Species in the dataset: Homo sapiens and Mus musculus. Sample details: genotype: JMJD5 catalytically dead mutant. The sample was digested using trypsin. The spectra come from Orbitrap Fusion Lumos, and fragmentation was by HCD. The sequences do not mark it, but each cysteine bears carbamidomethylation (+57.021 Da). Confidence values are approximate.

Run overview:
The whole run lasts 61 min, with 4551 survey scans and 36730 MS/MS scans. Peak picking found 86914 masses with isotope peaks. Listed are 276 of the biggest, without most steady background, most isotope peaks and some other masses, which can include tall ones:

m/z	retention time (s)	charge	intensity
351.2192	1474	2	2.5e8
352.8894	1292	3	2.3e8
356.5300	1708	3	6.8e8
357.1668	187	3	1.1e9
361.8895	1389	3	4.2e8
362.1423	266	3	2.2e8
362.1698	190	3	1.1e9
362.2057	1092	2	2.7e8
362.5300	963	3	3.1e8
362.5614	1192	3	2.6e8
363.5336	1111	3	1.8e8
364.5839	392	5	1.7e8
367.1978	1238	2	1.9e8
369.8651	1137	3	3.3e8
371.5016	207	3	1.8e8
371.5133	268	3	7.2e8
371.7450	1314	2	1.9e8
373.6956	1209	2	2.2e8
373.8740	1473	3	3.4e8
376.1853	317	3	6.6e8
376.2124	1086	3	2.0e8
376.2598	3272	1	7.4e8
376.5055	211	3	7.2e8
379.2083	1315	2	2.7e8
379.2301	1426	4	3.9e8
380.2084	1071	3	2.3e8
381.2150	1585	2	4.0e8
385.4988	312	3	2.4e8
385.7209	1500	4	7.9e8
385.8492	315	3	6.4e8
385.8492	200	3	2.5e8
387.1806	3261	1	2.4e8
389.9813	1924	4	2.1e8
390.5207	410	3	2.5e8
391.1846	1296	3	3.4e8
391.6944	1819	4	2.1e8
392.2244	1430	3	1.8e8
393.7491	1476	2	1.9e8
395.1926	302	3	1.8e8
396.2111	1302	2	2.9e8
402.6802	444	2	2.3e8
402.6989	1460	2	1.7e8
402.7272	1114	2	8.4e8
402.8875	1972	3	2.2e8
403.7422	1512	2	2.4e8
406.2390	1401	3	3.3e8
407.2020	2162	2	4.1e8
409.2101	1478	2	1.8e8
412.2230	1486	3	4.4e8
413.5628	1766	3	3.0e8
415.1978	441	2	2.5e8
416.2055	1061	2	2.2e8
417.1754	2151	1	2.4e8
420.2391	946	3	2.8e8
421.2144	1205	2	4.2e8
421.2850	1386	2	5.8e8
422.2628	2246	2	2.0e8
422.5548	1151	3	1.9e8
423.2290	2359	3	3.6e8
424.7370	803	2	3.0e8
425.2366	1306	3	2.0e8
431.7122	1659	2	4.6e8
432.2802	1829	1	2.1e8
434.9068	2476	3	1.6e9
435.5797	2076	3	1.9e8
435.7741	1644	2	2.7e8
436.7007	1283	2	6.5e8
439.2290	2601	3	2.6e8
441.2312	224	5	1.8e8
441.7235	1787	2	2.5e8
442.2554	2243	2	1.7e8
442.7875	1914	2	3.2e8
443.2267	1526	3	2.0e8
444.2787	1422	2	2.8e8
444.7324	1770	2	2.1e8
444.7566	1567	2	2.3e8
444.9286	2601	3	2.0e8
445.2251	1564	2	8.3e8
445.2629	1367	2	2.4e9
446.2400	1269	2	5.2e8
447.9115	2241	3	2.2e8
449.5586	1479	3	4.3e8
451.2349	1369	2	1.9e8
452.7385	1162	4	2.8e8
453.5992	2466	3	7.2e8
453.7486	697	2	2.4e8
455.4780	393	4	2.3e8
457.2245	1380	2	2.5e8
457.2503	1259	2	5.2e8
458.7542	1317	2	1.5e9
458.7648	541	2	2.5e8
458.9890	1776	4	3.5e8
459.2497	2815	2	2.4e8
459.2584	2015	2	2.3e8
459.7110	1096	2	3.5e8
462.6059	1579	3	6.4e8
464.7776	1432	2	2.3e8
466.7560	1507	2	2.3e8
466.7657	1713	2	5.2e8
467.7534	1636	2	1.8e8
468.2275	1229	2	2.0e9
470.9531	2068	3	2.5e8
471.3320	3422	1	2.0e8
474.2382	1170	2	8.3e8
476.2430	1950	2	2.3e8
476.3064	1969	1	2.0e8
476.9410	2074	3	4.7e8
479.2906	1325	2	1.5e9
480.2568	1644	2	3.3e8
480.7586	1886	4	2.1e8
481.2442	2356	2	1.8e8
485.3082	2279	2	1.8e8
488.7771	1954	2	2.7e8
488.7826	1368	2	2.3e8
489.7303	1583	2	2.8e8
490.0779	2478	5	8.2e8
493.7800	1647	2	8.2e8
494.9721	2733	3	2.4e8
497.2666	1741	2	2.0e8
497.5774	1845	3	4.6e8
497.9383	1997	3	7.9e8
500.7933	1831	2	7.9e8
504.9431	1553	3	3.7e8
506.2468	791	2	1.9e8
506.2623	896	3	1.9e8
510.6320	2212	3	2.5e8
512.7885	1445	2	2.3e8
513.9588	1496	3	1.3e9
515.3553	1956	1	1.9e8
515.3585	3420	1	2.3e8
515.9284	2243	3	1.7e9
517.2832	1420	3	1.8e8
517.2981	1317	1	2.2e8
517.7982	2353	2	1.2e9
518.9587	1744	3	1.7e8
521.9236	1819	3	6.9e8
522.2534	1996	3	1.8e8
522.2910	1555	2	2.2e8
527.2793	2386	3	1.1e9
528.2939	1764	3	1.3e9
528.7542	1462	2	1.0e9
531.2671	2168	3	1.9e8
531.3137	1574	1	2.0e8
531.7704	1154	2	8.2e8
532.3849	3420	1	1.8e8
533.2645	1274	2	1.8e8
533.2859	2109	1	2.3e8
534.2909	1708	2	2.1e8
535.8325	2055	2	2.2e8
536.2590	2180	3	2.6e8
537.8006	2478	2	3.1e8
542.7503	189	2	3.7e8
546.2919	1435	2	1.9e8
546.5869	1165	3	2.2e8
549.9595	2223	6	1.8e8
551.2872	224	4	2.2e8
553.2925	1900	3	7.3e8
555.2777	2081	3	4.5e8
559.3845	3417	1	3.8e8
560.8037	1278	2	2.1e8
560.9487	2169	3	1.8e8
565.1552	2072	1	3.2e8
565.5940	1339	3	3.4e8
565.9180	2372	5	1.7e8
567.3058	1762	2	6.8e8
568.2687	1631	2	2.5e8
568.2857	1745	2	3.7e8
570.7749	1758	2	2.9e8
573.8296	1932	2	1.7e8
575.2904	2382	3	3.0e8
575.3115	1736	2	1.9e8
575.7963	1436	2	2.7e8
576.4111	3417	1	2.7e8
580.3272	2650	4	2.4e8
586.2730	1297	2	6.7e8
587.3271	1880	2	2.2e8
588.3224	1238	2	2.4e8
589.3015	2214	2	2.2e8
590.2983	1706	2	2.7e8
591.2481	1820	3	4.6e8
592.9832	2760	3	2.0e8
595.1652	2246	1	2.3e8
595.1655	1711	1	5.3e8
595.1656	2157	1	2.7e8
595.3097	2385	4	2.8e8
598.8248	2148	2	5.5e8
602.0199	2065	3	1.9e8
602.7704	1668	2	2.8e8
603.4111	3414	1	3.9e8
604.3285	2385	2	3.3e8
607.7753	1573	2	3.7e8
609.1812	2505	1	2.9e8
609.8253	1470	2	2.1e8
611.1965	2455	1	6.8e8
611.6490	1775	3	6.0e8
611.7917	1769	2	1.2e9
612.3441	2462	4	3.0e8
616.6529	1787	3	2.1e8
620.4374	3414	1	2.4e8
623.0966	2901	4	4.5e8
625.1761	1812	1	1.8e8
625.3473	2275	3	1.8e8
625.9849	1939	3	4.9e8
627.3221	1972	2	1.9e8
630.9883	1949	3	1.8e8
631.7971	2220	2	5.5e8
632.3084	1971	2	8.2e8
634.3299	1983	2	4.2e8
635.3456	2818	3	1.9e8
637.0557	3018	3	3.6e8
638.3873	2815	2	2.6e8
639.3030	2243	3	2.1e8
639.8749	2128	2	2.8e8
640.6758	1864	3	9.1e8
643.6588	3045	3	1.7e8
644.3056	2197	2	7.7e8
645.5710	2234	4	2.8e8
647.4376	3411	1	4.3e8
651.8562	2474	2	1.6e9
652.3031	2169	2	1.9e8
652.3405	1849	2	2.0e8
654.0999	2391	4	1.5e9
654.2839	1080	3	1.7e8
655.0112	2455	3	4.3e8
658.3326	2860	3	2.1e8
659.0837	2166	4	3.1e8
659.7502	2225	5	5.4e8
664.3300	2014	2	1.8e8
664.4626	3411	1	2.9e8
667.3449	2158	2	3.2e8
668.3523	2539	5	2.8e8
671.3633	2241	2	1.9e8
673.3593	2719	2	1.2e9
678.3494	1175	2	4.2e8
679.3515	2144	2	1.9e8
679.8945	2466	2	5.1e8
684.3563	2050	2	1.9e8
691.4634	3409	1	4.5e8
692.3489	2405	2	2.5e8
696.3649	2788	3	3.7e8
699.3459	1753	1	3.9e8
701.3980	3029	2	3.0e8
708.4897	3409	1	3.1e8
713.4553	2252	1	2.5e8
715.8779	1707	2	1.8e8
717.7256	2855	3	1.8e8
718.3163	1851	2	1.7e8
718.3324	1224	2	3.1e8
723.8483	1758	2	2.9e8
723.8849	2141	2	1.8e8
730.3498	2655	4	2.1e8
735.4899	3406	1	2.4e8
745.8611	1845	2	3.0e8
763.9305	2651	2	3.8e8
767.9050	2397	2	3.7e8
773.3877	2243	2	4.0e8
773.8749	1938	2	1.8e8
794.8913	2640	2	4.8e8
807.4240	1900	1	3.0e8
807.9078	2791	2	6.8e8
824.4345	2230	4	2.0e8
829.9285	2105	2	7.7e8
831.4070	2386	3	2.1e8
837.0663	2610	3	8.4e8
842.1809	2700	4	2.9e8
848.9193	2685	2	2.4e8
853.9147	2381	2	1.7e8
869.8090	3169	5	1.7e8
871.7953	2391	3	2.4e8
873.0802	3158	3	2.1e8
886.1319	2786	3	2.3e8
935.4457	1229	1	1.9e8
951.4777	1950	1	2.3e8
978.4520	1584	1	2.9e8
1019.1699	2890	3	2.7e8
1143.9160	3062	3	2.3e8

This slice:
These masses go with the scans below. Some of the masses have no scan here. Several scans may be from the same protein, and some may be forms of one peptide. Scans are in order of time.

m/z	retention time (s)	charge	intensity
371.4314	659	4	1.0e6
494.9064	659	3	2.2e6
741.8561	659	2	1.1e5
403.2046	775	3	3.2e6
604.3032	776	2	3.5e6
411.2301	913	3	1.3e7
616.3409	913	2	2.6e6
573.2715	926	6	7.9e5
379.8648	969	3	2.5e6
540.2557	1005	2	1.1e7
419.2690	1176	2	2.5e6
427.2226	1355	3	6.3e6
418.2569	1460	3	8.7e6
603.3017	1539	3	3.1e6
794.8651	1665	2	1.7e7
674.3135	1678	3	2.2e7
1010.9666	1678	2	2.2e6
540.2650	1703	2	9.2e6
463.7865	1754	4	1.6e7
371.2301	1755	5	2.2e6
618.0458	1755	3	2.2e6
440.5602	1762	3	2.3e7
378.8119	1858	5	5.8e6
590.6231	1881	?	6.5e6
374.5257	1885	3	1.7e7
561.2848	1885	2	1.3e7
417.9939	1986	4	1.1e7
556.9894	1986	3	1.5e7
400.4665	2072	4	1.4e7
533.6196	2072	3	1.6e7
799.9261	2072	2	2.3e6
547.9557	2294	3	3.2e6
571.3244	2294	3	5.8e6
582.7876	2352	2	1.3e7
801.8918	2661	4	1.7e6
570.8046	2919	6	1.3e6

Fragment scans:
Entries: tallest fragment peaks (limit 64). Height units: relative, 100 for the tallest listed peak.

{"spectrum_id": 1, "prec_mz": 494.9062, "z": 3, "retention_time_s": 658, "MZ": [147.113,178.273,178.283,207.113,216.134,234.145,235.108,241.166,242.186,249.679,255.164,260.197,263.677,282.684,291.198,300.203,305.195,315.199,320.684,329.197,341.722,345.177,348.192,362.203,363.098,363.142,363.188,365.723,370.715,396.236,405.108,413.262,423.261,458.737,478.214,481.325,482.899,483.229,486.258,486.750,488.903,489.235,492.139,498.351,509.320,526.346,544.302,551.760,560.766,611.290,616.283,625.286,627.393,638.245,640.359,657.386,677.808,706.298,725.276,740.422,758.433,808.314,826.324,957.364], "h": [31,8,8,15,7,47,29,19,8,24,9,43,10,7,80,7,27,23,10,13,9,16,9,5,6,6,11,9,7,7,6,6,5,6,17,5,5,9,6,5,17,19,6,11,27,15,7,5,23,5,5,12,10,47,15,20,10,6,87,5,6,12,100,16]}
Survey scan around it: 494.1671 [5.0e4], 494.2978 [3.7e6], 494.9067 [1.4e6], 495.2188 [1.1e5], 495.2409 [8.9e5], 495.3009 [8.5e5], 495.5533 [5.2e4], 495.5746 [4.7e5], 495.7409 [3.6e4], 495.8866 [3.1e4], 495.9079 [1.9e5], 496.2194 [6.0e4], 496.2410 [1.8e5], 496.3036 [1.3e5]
Annotated peaks:
147.113	y1+ +K
234.145	y2+ +S
363.188	y3+ +E
478.214	y4+ +D
638.245	y5+ +C
725.276	y6+ +S
363.142	y6++
826.324	y7+ +T
957.364	y8+ +M
677.808	y11++ +RQL
413.262	b3+ +KRQ
526.346	b4+ +L
263.677	b4++
657.386	b5+ +M
329.197	b5++
758.433	b6+ +T
560.766	b9++ +SCD
625.286	b10++ +E
216.134	y2-H2O+
345.177	y3-H2O+
808.314	y7-H2O+
396.236	b3-NH3+
509.320	b4-NH3+
255.164	b4-NH3++
640.359	b5-NH3+
320.684	b5-NH3++
740.422	b6-H2O+
370.715	b6-H2O++
551.760	b9-H2O++
616.283	b10-H2O++
498.351	a4+
488.903	p-H2O+++
489.235	p-NH3+++
363.098	internal SCD
405.108	internal CDE
492.139	internal SCDE
Proposed sequence: KRQLMTSCDESK
Certainty: very high, 99%
Also possible: none close

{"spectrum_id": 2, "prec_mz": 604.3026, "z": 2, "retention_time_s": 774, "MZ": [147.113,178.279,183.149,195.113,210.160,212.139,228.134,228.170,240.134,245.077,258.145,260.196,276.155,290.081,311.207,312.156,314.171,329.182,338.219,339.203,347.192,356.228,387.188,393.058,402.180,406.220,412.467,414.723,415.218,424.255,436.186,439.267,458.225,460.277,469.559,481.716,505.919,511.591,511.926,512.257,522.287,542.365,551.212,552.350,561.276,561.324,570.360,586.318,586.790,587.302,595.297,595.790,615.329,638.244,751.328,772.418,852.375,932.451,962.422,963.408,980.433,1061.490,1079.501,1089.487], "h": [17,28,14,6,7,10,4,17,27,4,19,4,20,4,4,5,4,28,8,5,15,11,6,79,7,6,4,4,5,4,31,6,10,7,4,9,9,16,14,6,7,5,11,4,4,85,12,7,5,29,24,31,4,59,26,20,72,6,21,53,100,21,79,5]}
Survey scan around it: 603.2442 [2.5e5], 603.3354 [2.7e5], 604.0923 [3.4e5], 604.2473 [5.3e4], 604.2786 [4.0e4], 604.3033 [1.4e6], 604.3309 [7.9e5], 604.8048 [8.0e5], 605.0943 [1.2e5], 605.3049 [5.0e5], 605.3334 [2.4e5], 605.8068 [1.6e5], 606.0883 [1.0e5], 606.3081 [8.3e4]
Annotated peaks:
147.113	y1+ +K
276.155	y2+ +E
436.186	y3+ +C
551.212	y4+ +D
638.244	y5+ +S
751.328	y6+ +I
852.375	y7+ +T
980.433	y8+ +Q
1079.501	y9+ +V
228.170	b2+ +KV
356.228	b3+ +Q
570.360	b5+ +TI
772.418	b7+ +SD
932.451	b8+ +C
1061.490	b9+ +E
258.145	y2-H2O+
962.422	y8-H2O+
963.408	y8-NH3+
481.716	y8-H2O++
210.160	b2-H2O+
338.219	b3-H2O+
339.203	b3-NH3+
439.267	b4-H2O+
552.350	b5-H2O+
542.365	a5+
595.297	p-H2O++
595.790	p-NH3++
228.134	internal VQ
290.081	internal CE
329.182	internal VQT
Proposed sequence: KVQTISDCEK
Certainty: very high, 99%
Also possible: none close

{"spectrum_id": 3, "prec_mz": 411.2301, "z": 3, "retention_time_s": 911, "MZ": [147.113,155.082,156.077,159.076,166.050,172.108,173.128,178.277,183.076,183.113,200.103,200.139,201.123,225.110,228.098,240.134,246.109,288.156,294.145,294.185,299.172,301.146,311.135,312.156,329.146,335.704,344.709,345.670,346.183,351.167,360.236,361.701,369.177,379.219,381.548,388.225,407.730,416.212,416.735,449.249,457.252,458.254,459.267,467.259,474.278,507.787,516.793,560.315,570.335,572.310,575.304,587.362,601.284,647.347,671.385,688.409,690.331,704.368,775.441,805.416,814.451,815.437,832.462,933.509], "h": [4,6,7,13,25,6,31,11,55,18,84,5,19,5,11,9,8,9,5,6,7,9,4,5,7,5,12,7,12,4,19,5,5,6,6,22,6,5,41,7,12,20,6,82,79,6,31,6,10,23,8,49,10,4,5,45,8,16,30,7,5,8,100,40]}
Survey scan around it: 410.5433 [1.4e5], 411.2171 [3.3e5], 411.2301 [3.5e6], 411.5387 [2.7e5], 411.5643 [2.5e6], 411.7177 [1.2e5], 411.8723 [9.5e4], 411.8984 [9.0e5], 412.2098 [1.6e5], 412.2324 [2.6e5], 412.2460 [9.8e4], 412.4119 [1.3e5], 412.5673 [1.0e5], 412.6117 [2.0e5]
Annotated peaks:
147.113	y1+ +K
360.236	y3+ +GR
474.278	y4+ +N
587.362	y5+ +L
294.185	y5++
688.409	y6+ +T
344.709	y6++
775.441	y7+ +S
388.225	y7++
832.462	y8+ +G
416.735	y8++
933.509	y9+ +T
467.259	y9++
516.793	y10++ +V
200.103	b2+ +AQ
299.172	b3+ +V
457.252	y4-NH3+
570.335	y5-NH3+
671.385	y6-NH3+
335.704	y6-H2O++
379.219	y7-H2O++
814.451	y8-H2O+
815.437	y8-NH3+
407.730	y8-H2O++
458.254	y9-H2O++
507.787	y10-H2O++
572.310	y11-NH3++
183.076	b2-NH3+
172.108	a2+
159.076	internal TG
173.128	internal VT-CO
183.113	internal VT-H2O
201.123	internal VT
228.098	internal TGS-H2O
246.109	internal TGS
416.212	internal STLN
Proposed sequence: AQVTGSTLNGRK
Certainty: very high, 99%
Also possible: none close

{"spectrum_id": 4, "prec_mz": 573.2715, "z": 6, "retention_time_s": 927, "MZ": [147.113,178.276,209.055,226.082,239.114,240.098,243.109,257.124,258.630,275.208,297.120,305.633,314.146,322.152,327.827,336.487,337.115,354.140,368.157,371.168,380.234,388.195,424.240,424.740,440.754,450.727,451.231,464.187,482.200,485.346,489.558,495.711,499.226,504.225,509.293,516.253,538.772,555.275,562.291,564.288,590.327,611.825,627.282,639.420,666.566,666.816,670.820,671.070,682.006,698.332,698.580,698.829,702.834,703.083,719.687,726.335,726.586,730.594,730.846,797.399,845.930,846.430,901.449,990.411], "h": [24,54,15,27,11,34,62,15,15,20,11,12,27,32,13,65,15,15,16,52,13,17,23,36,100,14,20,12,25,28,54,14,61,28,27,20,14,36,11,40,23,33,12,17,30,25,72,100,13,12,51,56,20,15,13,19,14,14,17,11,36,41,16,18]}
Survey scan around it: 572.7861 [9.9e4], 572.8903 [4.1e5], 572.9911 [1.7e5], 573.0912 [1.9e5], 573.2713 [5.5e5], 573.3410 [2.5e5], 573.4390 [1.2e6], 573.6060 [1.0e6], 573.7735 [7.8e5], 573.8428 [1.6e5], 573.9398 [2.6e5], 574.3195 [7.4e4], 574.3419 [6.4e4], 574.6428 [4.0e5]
Annotated peaks:
147.113	y1+ +K
275.208	y2+ +K
485.346	y4+ +PL
639.420	y6+ +GP
590.327	y11++
797.399	y15++
845.930	y16++ +P
564.288	y16+++
719.687	y21+++
243.109	b2+ +NQ
371.168	b3+ +Q
499.226	b4+ +Q
627.282	b5+ +Q
226.082	b2-NH3+
354.140	b3-NH3+
482.200	b4-NH3+
314.146	internal QQG
846.430	y16++ M+1
Proposed sequence: NQQQQQGNNHTNGTGHPGNQDSSHTQGPPLKK
Certainty: high, 90%
Also possible: none close

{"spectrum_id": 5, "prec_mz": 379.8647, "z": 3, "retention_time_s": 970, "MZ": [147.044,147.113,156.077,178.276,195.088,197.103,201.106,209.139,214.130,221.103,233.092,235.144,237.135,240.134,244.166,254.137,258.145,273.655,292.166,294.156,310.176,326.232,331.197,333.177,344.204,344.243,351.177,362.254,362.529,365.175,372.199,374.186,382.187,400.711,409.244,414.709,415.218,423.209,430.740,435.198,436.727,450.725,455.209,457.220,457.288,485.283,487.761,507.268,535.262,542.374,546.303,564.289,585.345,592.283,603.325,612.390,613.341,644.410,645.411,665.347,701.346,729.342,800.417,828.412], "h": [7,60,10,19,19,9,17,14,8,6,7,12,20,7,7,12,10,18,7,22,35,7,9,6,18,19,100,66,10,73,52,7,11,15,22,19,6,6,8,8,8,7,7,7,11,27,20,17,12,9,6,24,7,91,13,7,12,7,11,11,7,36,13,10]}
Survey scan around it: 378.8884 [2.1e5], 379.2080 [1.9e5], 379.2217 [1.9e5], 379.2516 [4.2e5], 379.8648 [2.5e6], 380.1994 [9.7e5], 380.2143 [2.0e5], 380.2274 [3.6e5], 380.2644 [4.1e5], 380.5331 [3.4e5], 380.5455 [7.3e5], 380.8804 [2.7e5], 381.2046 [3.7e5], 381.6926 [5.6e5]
Annotated peaks:
147.113	y1+ +K
310.176	y2+ +Y
409.244	y3+ +V
546.303	y4+ +H
273.655	y4++
603.325	y5+ +G
214.130	b2+ +GR
372.199	b4+ +GT
535.262	b5+ +Y
592.283	b6+ +G
729.342	b7+ +H
365.175	b7++
828.412	b8+ +V
414.709	b8++
292.166	y2-H2O+
197.103	b2-NH3+
344.204	a4+
507.268	a5+
564.289	a6+
701.346	a7+
800.417	a8+
374.186	p-NH3+++
195.088	internal GH
209.139	internal HV-CO
237.135	internal HV
294.156	internal GHV
457.220	internal YGHV
Proposed sequence: GRGTYGHVYK
Certainty: very high, 99%
Also possible: none close

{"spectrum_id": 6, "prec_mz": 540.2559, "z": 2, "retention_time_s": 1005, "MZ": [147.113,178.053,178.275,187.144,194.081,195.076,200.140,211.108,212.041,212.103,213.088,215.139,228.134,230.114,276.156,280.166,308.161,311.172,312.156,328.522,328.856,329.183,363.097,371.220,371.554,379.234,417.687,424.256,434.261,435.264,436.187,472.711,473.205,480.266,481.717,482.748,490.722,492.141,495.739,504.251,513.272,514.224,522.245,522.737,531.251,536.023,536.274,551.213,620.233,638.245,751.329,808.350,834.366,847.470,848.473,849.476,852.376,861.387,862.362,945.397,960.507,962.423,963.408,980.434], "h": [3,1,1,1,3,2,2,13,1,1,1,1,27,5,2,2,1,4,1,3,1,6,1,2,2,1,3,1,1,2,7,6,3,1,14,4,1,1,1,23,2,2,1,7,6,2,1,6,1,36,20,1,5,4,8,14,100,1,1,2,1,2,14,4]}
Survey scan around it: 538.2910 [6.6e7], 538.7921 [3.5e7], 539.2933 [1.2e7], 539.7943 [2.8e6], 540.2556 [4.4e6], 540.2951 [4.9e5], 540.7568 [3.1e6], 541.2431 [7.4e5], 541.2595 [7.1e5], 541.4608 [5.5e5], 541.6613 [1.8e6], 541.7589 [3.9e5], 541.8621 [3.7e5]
Relative to scan 2, the neutral mass is about 128.09 Da lighter. The peaks in common include scan 2's y1+, y2+, y3+, y4+, y5+, y6+, y7+ and y8+. Moved by the same mass: scan 2's b3+ to 228.134 (b2+ here).
Annotated peaks:
147.113	y1+ +K
276.156	y2+ +E
436.187	y3+ +C
551.213	y4+ +D
638.245	y5+ +S
751.329	y6+ +I
852.376	y7+ +T
980.434	y8+ +Q
490.722	y8++
228.134	b2+ +VQ
329.183	b3+ +T
620.233	y5-H2O+
834.366	y7-H2O+
417.687	y7-H2O++
962.423	y8-H2O+
963.408	y8-NH3+
481.717	y8-H2O++
211.108	b2-NH3+
311.172	b3-H2O+
312.156	b3-NH3+
424.256	b4-H2O+
200.140	a2+
531.251	p-H2O++
187.144	internal TI-CO
212.103	internal QT-H2O
215.139	internal TI
230.114	internal QT
363.097	internal SDC
492.141	internal SDCE
Proposed sequence: VQTISDCEK
Certainty: very high, 99%
Also possible: none close

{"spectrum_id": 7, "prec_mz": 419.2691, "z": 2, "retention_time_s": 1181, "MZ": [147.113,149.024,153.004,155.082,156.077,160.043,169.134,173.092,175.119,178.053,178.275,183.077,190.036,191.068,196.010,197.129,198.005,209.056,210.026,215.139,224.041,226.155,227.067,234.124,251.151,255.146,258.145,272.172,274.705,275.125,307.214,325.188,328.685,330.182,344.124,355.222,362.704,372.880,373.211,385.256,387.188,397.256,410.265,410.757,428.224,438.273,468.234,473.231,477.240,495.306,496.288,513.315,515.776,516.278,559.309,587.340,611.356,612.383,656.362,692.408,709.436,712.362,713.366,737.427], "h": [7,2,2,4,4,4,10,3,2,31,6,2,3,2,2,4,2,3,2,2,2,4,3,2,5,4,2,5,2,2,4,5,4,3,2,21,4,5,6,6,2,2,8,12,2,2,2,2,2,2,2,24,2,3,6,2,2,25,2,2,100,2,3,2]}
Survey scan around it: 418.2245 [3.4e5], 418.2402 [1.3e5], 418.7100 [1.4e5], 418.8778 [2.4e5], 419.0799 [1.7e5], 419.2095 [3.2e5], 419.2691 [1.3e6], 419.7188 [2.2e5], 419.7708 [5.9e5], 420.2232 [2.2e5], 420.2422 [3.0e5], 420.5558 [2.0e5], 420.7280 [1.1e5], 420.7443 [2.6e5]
Annotated peaks:
175.119	y1+ +R
272.172	y2+ +P
385.256	y3+ +L
513.315	y4+ +Q
612.383	y5+ +V
709.436	y6+ +P
355.222	y6++
226.155	b2+ +KP
255.146	y2-NH3+
495.306	y4-H2O+
496.288	y4-NH3+
692.408	y6-NH3+
307.214	b3-H2O+
410.265	p-H2O++
410.757	p-NH3++
169.134	internal PV-CO
197.129	internal PV
325.188	internal PVQ
438.273	internal PVQL
Proposed sequence: KPVQLPR
Certainty: very high, 99%
Also possible: none close

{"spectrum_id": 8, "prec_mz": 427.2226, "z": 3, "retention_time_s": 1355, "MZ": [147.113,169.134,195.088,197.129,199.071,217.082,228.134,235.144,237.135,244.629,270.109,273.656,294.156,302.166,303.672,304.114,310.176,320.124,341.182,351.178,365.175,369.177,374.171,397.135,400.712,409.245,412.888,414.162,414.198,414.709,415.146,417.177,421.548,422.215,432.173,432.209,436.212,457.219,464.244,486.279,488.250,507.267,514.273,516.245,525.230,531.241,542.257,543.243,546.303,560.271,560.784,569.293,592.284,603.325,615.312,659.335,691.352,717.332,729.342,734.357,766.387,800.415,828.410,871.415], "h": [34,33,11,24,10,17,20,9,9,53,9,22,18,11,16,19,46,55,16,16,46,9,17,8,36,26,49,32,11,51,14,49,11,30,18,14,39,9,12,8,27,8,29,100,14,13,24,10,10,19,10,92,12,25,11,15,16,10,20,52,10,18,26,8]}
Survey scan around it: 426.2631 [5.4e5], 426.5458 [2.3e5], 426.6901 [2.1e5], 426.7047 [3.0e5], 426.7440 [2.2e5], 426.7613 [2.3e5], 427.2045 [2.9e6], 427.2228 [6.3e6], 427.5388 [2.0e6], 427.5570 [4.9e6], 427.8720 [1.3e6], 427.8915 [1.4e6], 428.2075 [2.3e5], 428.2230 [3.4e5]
Against scan 5, the neutral mass is about 142.07 Da heavier. Recurring here: that scan's y1+, y2+, y3+, y4+, y4++ and y5+. Moved by the same mass, divided by the ion's charge: scan 5's b4+ to 514.273 (b5+ here), b6+ to 734.357 (b7+ here), b7+ to 871.415 (b8+ here), b7++ to 436.212 (b8++ here).
Annotated peaks:
147.113	y1+ +K
310.176	y2+ +Y
409.245	y3+ +V
546.303	y4+ +H
273.656	y4++
603.325	y5+ +G
302.166	y5++
766.387	y6+ +Y
569.293	y10++
514.273	b5+
734.357	b7+ +YG
871.415	b8+ +H
436.212	b8++
560.784	y10-NH3++
717.332	b7-NH3+
486.279	a5+
421.548	p-NH3+++
294.156	internal GHV
457.219	internal YGHV
Proposed sequence: [Carbamyl]-VGRGTYGHVYK
Certainty: moderate, 75%
Also possible: none close

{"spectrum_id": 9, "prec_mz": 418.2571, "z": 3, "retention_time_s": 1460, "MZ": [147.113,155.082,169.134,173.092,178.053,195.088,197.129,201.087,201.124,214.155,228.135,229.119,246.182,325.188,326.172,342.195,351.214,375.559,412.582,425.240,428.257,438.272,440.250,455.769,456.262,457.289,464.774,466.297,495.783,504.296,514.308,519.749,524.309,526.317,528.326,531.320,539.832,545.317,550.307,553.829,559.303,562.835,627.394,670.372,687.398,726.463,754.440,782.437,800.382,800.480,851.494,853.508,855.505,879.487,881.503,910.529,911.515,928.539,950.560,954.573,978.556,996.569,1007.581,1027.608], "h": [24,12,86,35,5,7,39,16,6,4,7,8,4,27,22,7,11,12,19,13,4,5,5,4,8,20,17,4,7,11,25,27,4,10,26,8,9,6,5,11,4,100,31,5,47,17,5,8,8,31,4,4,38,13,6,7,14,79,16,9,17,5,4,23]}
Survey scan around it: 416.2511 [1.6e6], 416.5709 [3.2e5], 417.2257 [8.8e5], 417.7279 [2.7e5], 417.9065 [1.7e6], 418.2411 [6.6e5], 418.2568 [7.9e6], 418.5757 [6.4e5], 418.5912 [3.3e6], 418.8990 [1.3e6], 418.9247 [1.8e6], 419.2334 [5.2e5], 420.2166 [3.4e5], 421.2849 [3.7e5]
Against scan 7, this peptide measures about 415.23 Da heavier. Shifted by that mass, divided by the ion's charge: scan 7's y2+ to 687.398 (y6+ here), y3+ to 800.480 (y7+ here), y4+ to 928.539 (y8+ here), y5+ to 1027.608 (y9+ here), y6++ to 562.835 (y10++ here).
Annotated peaks:
147.113	y1+ +K
246.182	y2+ +V
687.398	y6+
800.480	y7+ +L
928.539	y8+ +Q
464.774	y8++
1027.608	y9+ +V
514.308	y9++
562.835	y10++ +P
375.559	y10+++
1007.581	b9+
504.296	b9++
553.829	b10++ +V
670.372	y6-NH3+
911.515	y8-NH3+
456.262	y8-NH3++
495.783	b9-NH3++
545.317	b10-NH3++
412.582	p-NH3+++
169.134	internal PV-CO
197.129	internal PV
228.135	internal VQ
325.188	internal PVQ
438.272	internal PVQL
Proposed sequence: KPVQLPRGMVK
Certainty: very high, 99%
Also possible: none close

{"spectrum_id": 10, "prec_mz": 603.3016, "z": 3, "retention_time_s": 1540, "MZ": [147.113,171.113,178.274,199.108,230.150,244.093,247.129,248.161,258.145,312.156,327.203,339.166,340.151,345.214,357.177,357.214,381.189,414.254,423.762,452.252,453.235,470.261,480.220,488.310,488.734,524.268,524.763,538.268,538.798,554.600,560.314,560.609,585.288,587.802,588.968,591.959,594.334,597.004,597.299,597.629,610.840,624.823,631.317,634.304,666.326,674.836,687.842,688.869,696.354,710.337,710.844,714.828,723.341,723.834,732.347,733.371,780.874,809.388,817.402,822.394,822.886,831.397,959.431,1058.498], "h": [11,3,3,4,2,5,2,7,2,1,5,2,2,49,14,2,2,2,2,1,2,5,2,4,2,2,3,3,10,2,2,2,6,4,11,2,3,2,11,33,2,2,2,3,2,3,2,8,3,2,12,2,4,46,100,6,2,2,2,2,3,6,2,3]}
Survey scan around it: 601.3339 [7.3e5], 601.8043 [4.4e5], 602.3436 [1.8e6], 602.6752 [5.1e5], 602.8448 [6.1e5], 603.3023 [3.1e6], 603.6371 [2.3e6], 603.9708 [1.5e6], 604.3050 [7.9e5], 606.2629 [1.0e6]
Annotated peaks:
147.113	y1+ +K
248.161	y2+ +T
345.214	y3+ +P
634.304	y6+ +SSD
733.371	y7+ +V
524.268	y10++ +NTV
381.189	b5++
488.734	b7++ +NT
538.268	b8++ +V
587.802	b9++ +V
631.317	b10++ +S
674.836	b11++ +S
732.347	b12++ +D
780.874	b13++ +P
831.397	b14++ +T
230.150	y2-H2O+
327.203	y3-H2O+
959.431	b7-NH3+
480.220	b7-NH3++
1058.498	b8-NH3+
666.326	b11-NH3++
723.341	b12-H2O++
723.834	b12-NH3++
822.394	b14-H2O++
822.886	b14-NH3++
597.299	p-H2O+++
597.629	p-NH3+++
171.113	internal PT-CO
199.108	internal PT
244.093	internal EN
Proposed sequence: [Carbamyl]-RFREENTVVSSDPTK
Certainty: low, 60%
Also possible: none close

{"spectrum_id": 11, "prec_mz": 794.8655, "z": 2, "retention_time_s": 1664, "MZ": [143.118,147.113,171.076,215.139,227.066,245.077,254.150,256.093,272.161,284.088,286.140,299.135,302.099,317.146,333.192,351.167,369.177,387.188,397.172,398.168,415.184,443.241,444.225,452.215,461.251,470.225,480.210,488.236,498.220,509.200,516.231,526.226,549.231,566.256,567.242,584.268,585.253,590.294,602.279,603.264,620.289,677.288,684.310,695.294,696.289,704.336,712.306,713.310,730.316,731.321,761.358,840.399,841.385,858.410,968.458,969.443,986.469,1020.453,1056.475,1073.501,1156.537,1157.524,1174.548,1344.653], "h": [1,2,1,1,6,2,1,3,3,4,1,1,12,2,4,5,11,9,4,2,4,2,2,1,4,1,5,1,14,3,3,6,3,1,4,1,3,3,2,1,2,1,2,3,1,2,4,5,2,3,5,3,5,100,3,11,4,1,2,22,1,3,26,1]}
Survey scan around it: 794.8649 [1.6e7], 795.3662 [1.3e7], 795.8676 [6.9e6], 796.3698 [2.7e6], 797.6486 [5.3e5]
Annotated peaks:
147.113	y1+ +K
333.192	y2+ +W
461.251	y3+ +Q
590.294	y4+ +E
704.336	y5+ +N
761.358	y6+ +G
858.410	y7+ +P
986.469	y8+ +Q
1073.501	y9+ +S
1174.548	y10+ +T
1344.653	y12+ +GL
245.077	b2+ +ED
302.099	b3+ +G
415.184	b4+ +L
516.231	b5+ +T
603.264	b6+ +S
731.321	b7+ +Q
443.241	y3-H2O+
444.225	y3-NH3+
840.399	y7-H2O+
841.385	y7-NH3+
968.458	y8-H2O+
969.443	y8-NH3+
1056.475	y9-NH3+
1156.537	y10-H2O+
1157.524	y10-NH3+
227.066	b2-H2O+
284.088	b3-H2O+
397.172	b4-H2O+
498.220	b5-H2O+
585.253	b6-H2O+
713.310	b7-H2O+
387.188	a4+
488.236	a5+
215.139	internal LT
254.150	internal GLT-H2O
272.161	internal GLT
286.140	internal DGL
299.135	internal TSQ-H2O
317.146	internal TSQ
398.168	internal PGNE
526.226	internal PGNEQ
712.306	internal PGNEQW
Proposed sequence: EDGLTSQPGNEQWK
Certainty: very high, 99%
Also possible: none close

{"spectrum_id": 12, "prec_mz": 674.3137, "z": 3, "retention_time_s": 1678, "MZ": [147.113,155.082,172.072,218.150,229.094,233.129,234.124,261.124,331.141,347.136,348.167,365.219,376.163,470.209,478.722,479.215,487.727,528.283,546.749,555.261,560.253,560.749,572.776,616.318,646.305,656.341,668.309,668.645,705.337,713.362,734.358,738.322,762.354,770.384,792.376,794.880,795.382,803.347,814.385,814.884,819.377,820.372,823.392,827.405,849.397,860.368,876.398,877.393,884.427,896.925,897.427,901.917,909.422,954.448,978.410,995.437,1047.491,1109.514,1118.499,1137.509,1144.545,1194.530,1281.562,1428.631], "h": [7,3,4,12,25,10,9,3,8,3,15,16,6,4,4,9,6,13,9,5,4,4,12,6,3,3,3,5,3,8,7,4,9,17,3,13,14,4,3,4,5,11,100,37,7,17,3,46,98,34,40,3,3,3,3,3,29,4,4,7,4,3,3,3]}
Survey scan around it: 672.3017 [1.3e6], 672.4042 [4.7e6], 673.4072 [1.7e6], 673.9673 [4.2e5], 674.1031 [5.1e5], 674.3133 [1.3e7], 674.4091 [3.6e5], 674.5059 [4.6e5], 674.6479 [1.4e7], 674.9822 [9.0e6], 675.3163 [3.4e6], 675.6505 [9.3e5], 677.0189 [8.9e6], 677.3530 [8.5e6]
Annotated peaks:
147.113	y1+ +K
218.150	y2+ +A
365.219	y3+ +F
528.283	y4+ +Y
656.341	y5+ +Q
713.362	y6+ +G
770.384	y7+ +G
827.405	y8+ +G
884.427	y9+ +G
1047.491	y10+ +Y
1144.545	y11+ +P
572.776	y11++
794.880	y16++
823.392	y17++ +G
896.925	y18++ +F
229.094	b3+ +GGN
376.163	b4+ +F
646.305	b7+ +GGR
820.372	b9+ +SS
877.393	b10+ +G
487.727	b11++ +P
1137.509	b12+ +Y
1194.530	b13+ +G
814.385	y17-H2O++
814.884	y17-NH3++
803.347	b9-NH3+
860.368	b10-NH3+
478.722	b11-H2O++
479.215	b11-NH3++
560.253	b12-H2O++
560.749	b12-NH3++
738.322	b17-H2O++
348.167	a4+
792.376	a9+
849.397	a10+
1109.514	a12+
668.309	p-H2O+++
668.645	p-NH3+++
155.082	internal GP
172.072	internal GN
233.129	internal PY-CO
261.124	internal PY
795.382	y16++ M+1
897.427	y18++ M+1
Proposed sequence: GGNFGGRSSGPYGGGGQYFAK
Certainty: very high, 99%
Also possible: none close

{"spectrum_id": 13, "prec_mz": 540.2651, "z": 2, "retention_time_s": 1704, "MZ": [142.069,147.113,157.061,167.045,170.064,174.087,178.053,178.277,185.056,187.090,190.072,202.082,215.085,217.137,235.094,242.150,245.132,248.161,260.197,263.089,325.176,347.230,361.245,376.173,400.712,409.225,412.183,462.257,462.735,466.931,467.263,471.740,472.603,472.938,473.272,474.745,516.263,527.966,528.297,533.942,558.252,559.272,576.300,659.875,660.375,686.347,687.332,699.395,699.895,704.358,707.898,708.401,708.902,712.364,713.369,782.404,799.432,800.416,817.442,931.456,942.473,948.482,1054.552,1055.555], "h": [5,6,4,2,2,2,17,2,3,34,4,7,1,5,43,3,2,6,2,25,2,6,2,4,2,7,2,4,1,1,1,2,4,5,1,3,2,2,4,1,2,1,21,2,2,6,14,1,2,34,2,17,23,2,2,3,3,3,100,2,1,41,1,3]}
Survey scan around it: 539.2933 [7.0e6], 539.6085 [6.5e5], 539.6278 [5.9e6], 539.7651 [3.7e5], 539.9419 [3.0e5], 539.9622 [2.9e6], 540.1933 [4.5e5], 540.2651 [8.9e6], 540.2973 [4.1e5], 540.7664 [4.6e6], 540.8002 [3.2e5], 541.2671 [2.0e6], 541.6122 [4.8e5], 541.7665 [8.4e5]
Annotated peaks:
147.113	y1+ +K
260.197	y2+ +L
347.230	y3+ +S
462.257	y4+ +D
576.300	y5+ +N
704.358	y6+ +Q
817.442	y7+ +L
409.225	y7++
948.482	y8+ +M
474.745	y8++
263.089	b2+ +MM
376.173	b3+ +L
559.272	y5-NH3+
686.347	y6-H2O+
687.332	y6-NH3+
799.432	y7-H2O+
800.416	y7-NH3+
400.712	y7-NH3++
931.456	y8-NH3+
235.094	a2+
217.137	internal ML-CO
242.150	internal LQ
245.132	internal ML
Proposed sequence: MMLQNDSLK
Certainty: very high, 99%
Also possible: none close

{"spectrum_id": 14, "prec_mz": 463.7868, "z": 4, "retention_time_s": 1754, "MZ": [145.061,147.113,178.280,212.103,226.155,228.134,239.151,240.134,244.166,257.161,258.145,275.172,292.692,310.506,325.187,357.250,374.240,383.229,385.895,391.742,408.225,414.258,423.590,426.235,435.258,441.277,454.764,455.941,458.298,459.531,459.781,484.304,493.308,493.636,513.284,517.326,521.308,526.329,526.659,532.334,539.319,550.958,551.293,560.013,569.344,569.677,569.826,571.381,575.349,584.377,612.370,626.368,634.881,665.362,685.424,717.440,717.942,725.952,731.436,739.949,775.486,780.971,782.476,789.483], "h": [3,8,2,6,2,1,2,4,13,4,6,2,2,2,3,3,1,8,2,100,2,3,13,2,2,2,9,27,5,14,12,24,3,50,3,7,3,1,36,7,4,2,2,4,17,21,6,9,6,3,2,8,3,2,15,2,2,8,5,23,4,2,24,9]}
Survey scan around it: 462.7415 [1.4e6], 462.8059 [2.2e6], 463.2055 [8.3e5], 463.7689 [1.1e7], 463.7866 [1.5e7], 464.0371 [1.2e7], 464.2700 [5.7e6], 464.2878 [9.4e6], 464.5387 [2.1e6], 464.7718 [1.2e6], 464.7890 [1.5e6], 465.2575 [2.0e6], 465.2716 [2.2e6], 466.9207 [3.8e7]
Annotated peaks:
147.113	y1+ +K
275.172	y2+ +Q
374.240	y3+ +V
244.166	y4++ +I
584.377	y5+ +P
292.692	y5++
310.506	b8+++
385.895	b10+++ +IL
634.881	b11++ +L
423.590	b11+++
455.941	b12+++ +P
739.949	b13++ +I
493.636	b13+++
789.483	b14++ +V
526.659	b14+++
569.344	b15+++ +Q
257.161	y2-H2O+
258.145	y2-NH3+
513.284	b9-NH3++
569.826	b10-NH3++
626.368	b11-NH3++
731.436	b13-NH3++
780.971	b14-NH3++
459.531	p-NH3++++
228.134	internal VQ
459.781	p-NH3++++ M+1
569.677	b15+++ M+1
Proposed sequence: SRNATRSRILLPIVQK
Certainty: high, 90%
Also possible: none close

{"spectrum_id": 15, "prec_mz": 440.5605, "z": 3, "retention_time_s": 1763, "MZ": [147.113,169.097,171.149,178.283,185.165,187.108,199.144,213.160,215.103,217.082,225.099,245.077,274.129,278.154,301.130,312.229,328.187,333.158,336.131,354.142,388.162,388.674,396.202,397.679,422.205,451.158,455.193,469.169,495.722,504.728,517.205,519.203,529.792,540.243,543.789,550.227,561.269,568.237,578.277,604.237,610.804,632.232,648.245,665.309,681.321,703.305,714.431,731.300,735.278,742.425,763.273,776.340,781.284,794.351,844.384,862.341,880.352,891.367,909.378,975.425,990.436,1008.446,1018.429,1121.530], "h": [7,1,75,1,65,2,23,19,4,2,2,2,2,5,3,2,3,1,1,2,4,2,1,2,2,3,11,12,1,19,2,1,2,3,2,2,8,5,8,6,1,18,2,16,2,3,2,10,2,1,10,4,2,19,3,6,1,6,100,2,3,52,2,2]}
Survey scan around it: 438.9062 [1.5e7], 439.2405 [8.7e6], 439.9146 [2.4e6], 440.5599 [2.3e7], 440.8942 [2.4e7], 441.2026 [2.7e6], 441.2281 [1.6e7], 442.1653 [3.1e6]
Annotated peaks:
147.113	y1+ +K
278.154	y2+ +M
578.277	y4+ +HY
665.309	y5+ +S
333.158	y5++
794.351	y6+ +E
397.679	y6++
909.378	y7+ +D
455.193	y7++
1008.446	y8+ +V
504.728	y8++
1121.530	y9+ +I
561.269	y9++
610.804	y10++ +V
199.144	b2+ +VV
312.229	b3+ +I
776.340	y6-H2O+
388.674	y6-H2O++
891.367	y7-H2O+
990.436	y8-H2O+
495.722	y8-H2O++
171.149	a2+
185.165	internal VI-CO
187.108	internal VD-CO
213.160	internal VI
215.103	internal VD
217.082	internal ES
225.099	internal SH
245.077	internal DE
301.130	internal HY
328.187	internal IVD
336.131	internal ESH-H2O
354.142	internal ESH
388.162	internal SHY
469.169	internal DESH
517.205	internal ESHY
519.203	internal SHYM
Proposed sequence: VVIVDESHYMK
Certainty: very high, 99%
Also possible: none close

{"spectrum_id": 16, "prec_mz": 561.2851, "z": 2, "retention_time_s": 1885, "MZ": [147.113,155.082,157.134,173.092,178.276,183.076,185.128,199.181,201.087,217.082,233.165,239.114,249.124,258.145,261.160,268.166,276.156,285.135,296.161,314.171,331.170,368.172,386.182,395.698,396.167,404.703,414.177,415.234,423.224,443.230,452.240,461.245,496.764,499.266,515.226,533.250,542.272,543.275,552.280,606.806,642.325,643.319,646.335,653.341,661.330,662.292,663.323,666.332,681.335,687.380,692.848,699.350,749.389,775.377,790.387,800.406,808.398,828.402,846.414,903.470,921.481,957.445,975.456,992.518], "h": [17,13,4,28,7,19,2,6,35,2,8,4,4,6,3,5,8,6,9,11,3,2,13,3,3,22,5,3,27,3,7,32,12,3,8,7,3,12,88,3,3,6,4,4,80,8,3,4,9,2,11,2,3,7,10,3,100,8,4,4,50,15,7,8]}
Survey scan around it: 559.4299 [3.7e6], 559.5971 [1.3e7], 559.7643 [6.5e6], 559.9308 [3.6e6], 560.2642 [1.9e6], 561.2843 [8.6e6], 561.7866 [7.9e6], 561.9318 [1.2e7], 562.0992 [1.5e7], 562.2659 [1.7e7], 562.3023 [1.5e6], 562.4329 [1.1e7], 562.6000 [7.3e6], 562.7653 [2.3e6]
Annotated peaks:
147.113	y1+ +K
276.156	y2+ +E
423.224	y3+ +F
661.330	y5+ +TH
331.170	y5++
808.398	y6+ +F
404.703	y6++
921.481	y7+ +L
992.518	y8+ +A
496.764	y8++
201.087	b2+ +EA
314.171	b3+ +L
699.350	b6+ +FTH
846.414	b7+ +F
975.456	b8+ +E
258.145	y2-H2O+
542.272	y4-H2O+
643.319	y5-H2O+
790.387	y6-H2O+
395.698	y6-H2O++
903.470	y7-H2O+
452.240	y7-H2O++
183.076	b2-H2O+
296.161	b3-H2O+
443.230	b4-H2O+
681.335	b6-H2O+
828.402	b7-H2O+
957.445	b8-H2O+
173.092	a2+
552.280	p-H2O++
157.134	internal AL-CO
185.128	internal AL
233.165	internal LF-CO
239.114	internal TH
249.124	internal FT
261.160	internal LF
285.135	internal HF
368.172	internal FTH-H2O
386.182	internal FTH
396.167	internal HFE-H2O
414.177	internal HFE
499.266	internal LFTH
515.226	internal THFE
533.250	internal FTHF
Proposed sequence: EALFTHFEK
Certainty: very high, 99%
Also possible: none close

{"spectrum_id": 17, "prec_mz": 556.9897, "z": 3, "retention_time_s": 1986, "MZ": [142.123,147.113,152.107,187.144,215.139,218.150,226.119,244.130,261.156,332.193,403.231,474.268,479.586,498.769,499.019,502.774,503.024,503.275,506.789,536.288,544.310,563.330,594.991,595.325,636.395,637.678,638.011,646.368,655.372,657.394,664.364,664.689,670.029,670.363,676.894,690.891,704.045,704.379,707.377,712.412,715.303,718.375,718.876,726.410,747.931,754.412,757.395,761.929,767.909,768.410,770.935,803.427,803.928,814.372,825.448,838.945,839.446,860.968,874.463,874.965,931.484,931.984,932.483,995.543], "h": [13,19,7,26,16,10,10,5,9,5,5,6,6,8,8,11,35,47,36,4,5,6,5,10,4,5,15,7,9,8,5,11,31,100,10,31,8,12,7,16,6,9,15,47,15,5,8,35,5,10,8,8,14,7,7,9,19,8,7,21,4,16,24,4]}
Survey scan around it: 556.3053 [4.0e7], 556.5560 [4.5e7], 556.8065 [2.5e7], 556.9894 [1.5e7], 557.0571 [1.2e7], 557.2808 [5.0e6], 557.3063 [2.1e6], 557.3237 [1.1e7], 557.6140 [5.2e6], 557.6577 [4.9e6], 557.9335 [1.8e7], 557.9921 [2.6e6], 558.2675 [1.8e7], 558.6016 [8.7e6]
Annotated peaks:
147.113	y1+ +K
218.150	y2+ +A
544.310	y6+
657.394	y7+ +L
506.789	b8++
563.330	b9++ +L
655.372	b11++ +PS
690.891	b12++ +A
726.410	b13++ +A
761.929	b14++ +A
754.412	y8-H2O+
636.395	b5-NH3+
995.543	b8-NH3+
646.368	b11-H2O++
Proposed sequence: VRQRIPFDLPSAAAK
Certainty: high, 90%
Also possible: none close

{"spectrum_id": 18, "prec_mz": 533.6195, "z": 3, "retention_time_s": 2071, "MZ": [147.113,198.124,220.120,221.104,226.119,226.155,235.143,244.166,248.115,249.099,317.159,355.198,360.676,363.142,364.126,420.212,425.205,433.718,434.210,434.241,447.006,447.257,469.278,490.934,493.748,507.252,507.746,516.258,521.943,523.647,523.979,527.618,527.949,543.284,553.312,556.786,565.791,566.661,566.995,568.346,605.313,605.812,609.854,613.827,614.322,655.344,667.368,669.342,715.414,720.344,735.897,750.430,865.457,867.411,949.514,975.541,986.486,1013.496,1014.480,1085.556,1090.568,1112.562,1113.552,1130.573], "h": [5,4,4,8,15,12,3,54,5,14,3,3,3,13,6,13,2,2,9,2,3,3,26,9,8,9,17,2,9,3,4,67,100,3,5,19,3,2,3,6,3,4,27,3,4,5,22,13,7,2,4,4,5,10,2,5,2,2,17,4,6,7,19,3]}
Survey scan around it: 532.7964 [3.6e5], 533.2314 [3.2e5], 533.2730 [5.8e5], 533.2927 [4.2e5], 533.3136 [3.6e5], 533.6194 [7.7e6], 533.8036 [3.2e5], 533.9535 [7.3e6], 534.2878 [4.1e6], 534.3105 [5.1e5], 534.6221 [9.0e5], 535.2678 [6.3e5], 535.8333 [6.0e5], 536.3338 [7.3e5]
Annotated peaks:
147.113	y1+ +K
244.166	y2+ +P
469.278	y4+ +PQ
235.143	y4++
568.346	y5+ +V
715.414	y6+ +F
949.514	y8+ +SF
553.312	y9++ +R
609.854	y10++ +I
667.368	y11++ +D
735.897	y12++ +H
490.934	y12+++
516.258	b8++
1130.573	b9+ +V
565.791	b9++
614.322	b10++ +P
226.155	y2-H2O+
355.198	y3-NH3+
248.115	b2-H2O+
249.099	b2-NH3+
363.142	b3-H2O+
364.126	b3-NH3+
317.159	b5-NH3++
720.344	b6-NH3+
360.676	b6-NH3++
867.411	b7-NH3+
433.718	b7-H2O++
434.210	b7-NH3++
1013.496	b8-H2O+
1014.480	b8-NH3+
507.252	b8-H2O++
507.746	b8-NH3++
1112.562	b9-H2O+
1113.552	b9-NH3+
556.786	b9-H2O++
605.313	b10-H2O++
669.342	b11-H2O++
527.618	p-H2O+++
527.949	p-NH3+++
198.124	internal PQ-CO
226.119	internal PQ
605.812	b10-H2O++ M+1
Proposed sequence: QHDIRSFFVPQPK
Certainty: very high, 99%
Also possible: none close

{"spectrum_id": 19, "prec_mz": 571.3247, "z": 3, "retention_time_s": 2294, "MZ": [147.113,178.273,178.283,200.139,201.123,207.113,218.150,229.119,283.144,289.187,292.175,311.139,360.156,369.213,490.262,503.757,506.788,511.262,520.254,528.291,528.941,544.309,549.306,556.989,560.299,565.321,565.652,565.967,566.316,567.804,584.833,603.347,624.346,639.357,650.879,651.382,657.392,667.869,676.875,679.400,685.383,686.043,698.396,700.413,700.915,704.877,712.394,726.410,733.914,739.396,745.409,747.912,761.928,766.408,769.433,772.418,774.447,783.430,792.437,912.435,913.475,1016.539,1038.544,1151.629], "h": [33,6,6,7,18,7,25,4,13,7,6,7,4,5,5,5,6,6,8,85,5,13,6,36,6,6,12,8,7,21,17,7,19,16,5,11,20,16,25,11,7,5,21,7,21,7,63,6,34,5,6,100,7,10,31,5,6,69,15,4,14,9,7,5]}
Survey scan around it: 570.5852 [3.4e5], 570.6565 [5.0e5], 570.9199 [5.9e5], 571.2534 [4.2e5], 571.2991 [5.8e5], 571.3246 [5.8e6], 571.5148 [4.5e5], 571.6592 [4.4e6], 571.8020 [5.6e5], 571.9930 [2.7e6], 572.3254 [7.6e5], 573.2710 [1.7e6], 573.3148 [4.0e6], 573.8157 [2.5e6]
Relative to scan 17, the neutral mass is about 43.01 Da heavier. The peaks in common include scan 17's y1+, y2+, y6+ and y7+. Shifted by that mass, divided by the ion's charge: that scan's b8++ to 528.291, b9++ to 584.833, b11++ to 676.875, b12++ to 712.394, b13++ to 747.912.
Annotated peaks:
147.113	y1+ +K
218.150	y2+ +A
289.187	y3+ +A
544.309	y6+ +PSA
657.392	y7+ +L
772.418	y8+ +D
1016.539	y10+ +PF
565.321	y11++ +I
292.175	b4++
528.291	b8++
584.833	b9++ +L
676.875	b11++ +PS
712.394	b12++ +A
747.912	b13++ +A
783.430	b14++ +A
200.139	y2-H2O+
201.123	y2-NH3+
698.396	y13-H2O++
566.316	b4-NH3+
679.400	b5-NH3+
1038.544	b8-NH3+
1151.629	b9-NH3+
667.869	b11-H2O++
739.396	b13-NH3++
565.652	p-NH3+++
229.119	internal DL
360.156	internal PFD
369.213	internal LPSA
Proposed sequence: [Carbamyl]-VRQRIPFDLPSAAAK
Certainty: low, 55%
Also possible: none close

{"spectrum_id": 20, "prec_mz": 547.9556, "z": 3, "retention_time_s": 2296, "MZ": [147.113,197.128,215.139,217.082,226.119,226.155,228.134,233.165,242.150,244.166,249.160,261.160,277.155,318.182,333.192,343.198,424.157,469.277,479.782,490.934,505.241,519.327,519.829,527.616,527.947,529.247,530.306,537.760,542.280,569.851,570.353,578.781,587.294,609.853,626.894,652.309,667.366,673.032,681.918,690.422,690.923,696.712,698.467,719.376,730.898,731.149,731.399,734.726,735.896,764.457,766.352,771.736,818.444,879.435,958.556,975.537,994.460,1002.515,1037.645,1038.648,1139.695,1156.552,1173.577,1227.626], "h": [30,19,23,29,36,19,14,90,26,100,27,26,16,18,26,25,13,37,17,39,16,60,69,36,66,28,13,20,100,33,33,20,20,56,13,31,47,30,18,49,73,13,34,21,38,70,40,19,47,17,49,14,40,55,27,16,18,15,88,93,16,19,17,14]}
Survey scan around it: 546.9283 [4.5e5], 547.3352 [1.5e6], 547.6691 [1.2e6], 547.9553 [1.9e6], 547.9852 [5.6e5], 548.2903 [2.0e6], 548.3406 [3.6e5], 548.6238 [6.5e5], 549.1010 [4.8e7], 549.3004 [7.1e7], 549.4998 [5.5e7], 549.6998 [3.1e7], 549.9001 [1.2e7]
Against scan 18, this peptide measures about 43.01 Da heavier. The peaks in common include that scan's y1+, y2+, y4+, y10++, y11++, y12++ and y12+++. Shifted by that mass, divided by the ion's charge: scan 18's b8++ to 537.760, b9+ to 1173.577, b9++ to 587.294.
Annotated peaks:
147.113	y1+ +K
244.166	y2+ +P
469.277	y4+ +PQ
609.853	y10++
667.366	y11++ +D
735.896	y12++ +H
490.934	y12+++
424.157	b3+ +[Carbamyl]-QHD
537.760	b8++
1173.577	b9+ +V
587.294	b9++
226.155	y2-H2O+
529.247	b8-NH3++
1156.552	b9-NH3+
578.781	b9-NH3++
542.280	p-NH3+++
Proposed sequence: [Carbamyl]-QHDIRSFFVPQPK
Certainty: moderate, 75%
Also possible: none close

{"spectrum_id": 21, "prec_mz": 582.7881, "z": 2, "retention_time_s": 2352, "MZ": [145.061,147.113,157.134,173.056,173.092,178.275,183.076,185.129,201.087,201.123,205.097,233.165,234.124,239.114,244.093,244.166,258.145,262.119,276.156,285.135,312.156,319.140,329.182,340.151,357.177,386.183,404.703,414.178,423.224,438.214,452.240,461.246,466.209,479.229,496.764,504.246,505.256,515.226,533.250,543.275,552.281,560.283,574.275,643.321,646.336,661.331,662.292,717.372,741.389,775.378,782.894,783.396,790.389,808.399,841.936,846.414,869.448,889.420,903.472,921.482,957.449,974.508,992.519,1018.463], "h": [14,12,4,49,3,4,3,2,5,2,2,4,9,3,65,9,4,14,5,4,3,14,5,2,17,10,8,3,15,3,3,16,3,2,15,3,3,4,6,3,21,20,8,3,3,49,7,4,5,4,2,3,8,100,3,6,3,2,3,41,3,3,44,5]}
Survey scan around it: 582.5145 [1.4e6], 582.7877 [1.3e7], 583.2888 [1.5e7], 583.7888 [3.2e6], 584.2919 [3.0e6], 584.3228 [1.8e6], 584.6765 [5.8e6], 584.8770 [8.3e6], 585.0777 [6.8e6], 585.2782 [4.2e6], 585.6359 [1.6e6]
Against scan 16, the neutral mass is about 43.01 Da heavier. Shared peaks include that scan's y2+, y3+, y5+, y6+, y6++, y7+, y8+ and y8++. Shifted by that mass: that scan's b2+ to 244.093, b3+ to 357.177, b7+ to 889.420, b8+ to 1018.463.
Annotated peaks:
147.113	y1+ +K
276.156	y2+ +E
423.224	y3+ +F
560.283	y4+ +H
661.331	y5+ +T
808.399	y6+ +F
404.703	y6++
921.482	y7+ +L
461.246	y7++
992.519	y8+ +A
496.764	y8++
173.056	b1+ +[Carbamyl]-E
244.093	b2+ +A
357.177	b3+ +L
504.246	b4+ +F
889.420	b7+ +THF
1018.463	b8+ +E
258.145	y2-H2O+
643.321	y5-H2O+
790.389	y6-H2O+
903.472	y7-H2O+
452.240	y7-H2O++
974.508	y8-H2O+
145.061	a1+
329.182	a3+
574.275	p-NH3++
157.134	internal AL-CO
185.129	internal AL
239.114	internal TH
285.135	internal HF
386.183	internal FTH
414.178	internal HFE
515.226	internal THFE
533.250	internal FTHF
Proposed sequence: [Carbamyl]-EALFTHFEK
Certainty: high, 90%
Also possible: none close

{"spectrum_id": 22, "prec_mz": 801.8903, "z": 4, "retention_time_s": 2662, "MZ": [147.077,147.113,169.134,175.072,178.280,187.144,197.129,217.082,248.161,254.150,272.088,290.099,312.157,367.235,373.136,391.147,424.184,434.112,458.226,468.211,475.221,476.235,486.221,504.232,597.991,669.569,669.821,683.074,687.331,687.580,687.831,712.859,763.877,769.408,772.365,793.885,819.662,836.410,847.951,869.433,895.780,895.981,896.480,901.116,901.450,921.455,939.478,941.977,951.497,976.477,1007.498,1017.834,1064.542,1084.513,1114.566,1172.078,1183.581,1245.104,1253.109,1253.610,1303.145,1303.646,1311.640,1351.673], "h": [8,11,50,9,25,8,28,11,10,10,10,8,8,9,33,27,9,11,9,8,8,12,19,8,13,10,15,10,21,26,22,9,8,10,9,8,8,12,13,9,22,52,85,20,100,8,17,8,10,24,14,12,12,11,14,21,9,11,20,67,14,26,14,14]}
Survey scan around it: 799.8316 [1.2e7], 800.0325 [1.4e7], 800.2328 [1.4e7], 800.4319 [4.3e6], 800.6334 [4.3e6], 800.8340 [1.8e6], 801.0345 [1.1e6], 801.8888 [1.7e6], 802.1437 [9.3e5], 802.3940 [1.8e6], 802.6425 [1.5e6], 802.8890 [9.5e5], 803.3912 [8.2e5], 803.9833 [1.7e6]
Annotated peaks:
147.113	y1+ +K
248.161	y2+ +T
1253.109	y20++
901.116	y22+++ +PV
175.072	b2+ +SS
290.099	b3+ +D
391.147	b4+ +T
504.232	b5+ +L
272.088	b3-H2O+
373.136	b4-H2O+
486.221	b5-H2O+
147.077	a2+
476.235	a5+
Proposed sequence: SSDTLPVYDTLMFCASRNTDRIHIYTK
Certainty: high, 90%
Also possible: none close

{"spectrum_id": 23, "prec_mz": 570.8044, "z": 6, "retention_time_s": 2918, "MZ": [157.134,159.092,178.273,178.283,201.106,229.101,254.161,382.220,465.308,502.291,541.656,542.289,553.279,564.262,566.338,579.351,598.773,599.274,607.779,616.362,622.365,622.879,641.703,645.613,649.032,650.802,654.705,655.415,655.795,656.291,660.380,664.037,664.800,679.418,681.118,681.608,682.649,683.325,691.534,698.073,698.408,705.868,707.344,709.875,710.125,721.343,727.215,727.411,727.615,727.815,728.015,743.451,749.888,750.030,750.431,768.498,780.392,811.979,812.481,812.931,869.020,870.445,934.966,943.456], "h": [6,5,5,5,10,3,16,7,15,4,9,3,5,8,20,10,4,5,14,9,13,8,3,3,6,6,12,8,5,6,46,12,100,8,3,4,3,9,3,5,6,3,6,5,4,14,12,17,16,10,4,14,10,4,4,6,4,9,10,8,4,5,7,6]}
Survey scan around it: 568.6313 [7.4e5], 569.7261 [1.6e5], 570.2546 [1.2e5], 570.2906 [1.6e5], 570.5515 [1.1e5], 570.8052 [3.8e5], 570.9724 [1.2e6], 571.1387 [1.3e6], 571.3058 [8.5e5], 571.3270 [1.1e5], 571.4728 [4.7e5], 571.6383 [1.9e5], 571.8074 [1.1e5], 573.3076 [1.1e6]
Annotated peaks:
465.308	y7++
566.338	y9++ +SD
622.879	y10++ +L
679.418	y11++ +L
743.451	y12++ +Q
811.979	y13++ +H
541.656	y13+++
579.351	y14+++ +L
622.365	y15+++ +E
660.380	y16+++ +N
698.073	y17+++ +L
254.161	b2+ +RP
382.220	b3+ +Q
683.325	b5+ +WD
564.262	b9++
607.779	b10++ +S
664.800	b11++ +N
721.343	b12++ +L
598.773	b10-H2O++
655.795	b11-H2O++
656.291	b11-NH3++
159.092	Imm-W
599.274	b10-H2O++ M+1
698.408	y17+++ M+1
812.481	y13++ M+1
Proposed sequence: RPQWDCRGASNLNELHQLLSDIMIRRLK
Certainty: very high, 99%
Also possible: none close

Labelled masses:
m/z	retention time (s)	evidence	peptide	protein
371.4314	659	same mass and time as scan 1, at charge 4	KRQLMTSCDESK	ZRANB3
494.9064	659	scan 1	KRQLMTSCDESK	ZRANB3
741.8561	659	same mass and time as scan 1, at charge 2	KRQLMTSCDESK	ZRANB3
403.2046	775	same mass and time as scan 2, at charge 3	KVQTISDCEK	ZRANB3
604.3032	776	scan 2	KVQTISDCEK	ZRANB3
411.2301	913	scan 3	AQVTGSTLNGRK	ZRANB3
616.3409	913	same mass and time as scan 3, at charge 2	AQVTGSTLNGRK	ZRANB3
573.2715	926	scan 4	NQQQQQGNNHTNGTGHPGNQDSSHTQGPPLKK	CDK8
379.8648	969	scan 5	GRGTYGHVYK	CDK8 (or a close relative)
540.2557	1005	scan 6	VQTISDCEK	ZRANB3
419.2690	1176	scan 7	KPVQLPR	CDK8
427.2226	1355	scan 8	[Carbamyl]-VGRGTYGHVYK (uncertain)	CDK8 (or a close relative), if the peptide is right
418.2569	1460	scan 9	KPVQLPRGMVK	CDK8
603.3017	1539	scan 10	[Carbamyl]-RFREENTVVSSDPTK (uncertain)	ZRANB3, if the peptide is right
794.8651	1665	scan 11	EDGLTSQPGNEQWK	ZRANB3
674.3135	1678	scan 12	GGNFGGRSSGPYGGGGQYFAK	HNRNPA1 (or a close relative)
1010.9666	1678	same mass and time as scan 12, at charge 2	GGNFGGRSSGPYGGGGQYFAK	HNRNPA1 (or a close relative)
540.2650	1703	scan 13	MMLQNDSLK	ZRANB3
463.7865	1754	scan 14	SRNATRSRILLPIVQK	ZRANB3
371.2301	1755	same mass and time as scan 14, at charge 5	SRNATRSRILLPIVQK	ZRANB3
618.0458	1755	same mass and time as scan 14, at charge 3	SRNATRSRILLPIVQK	ZRANB3
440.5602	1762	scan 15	VVIVDESHYMK	ZRANB3
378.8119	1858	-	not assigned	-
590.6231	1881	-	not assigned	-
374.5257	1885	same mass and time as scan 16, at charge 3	EALFTHFEK	ZRANB3
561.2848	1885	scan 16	EALFTHFEK	ZRANB3
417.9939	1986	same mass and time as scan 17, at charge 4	VRQRIPFDLPSAAAK	ZRANB3
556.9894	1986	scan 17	VRQRIPFDLPSAAAK	ZRANB3
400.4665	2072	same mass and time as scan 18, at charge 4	QHDIRSFFVPQPK	ZRANB3
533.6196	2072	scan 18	QHDIRSFFVPQPK	ZRANB3
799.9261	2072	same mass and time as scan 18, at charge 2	QHDIRSFFVPQPK	ZRANB3
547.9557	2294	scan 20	[Carbamyl]-QHDIRSFFVPQPK (uncertain)	ZRANB3, if the peptide is right
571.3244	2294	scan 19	[Carbamyl]-VRQRIPFDLPSAAAK (uncertain)	ZRANB3, if the peptide is right
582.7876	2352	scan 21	[Carbamyl]-EALFTHFEK	ZRANB3
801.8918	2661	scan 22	SSDTLPVYDTLMFCASRNTDRIHIYTK	ZRANB3
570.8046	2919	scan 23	RPQWDCRGASNLNELHQLLSDIMIRRLK	ZRANB3

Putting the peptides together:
- Scans 1, 2, 3, 6, 11, 13, 14, 15, 16, 17, 18, 21, 22 and 23: 13 peptides of DNA annealing helicase and endonuclease ZRANB3 (ZRANB3, Q5FWF4). These scans cover residues 153-179, 231-258, 269-283, 332-340, 463-474, 508-516, 519-543, 677-686 and 710-750 of its 1079 residues. Scans 10, 19 and 20 may belong here too.
- Scans 4, 5, 7 and 9: 4 peptides of Cyclin-dependent kinase 8 (CDK8, P49336). These scans cover residues 28-37, 119-129 and 372-403 of its 464 residues. 1 of the peptides could also come from a close relative. Scan 8 may belong here too.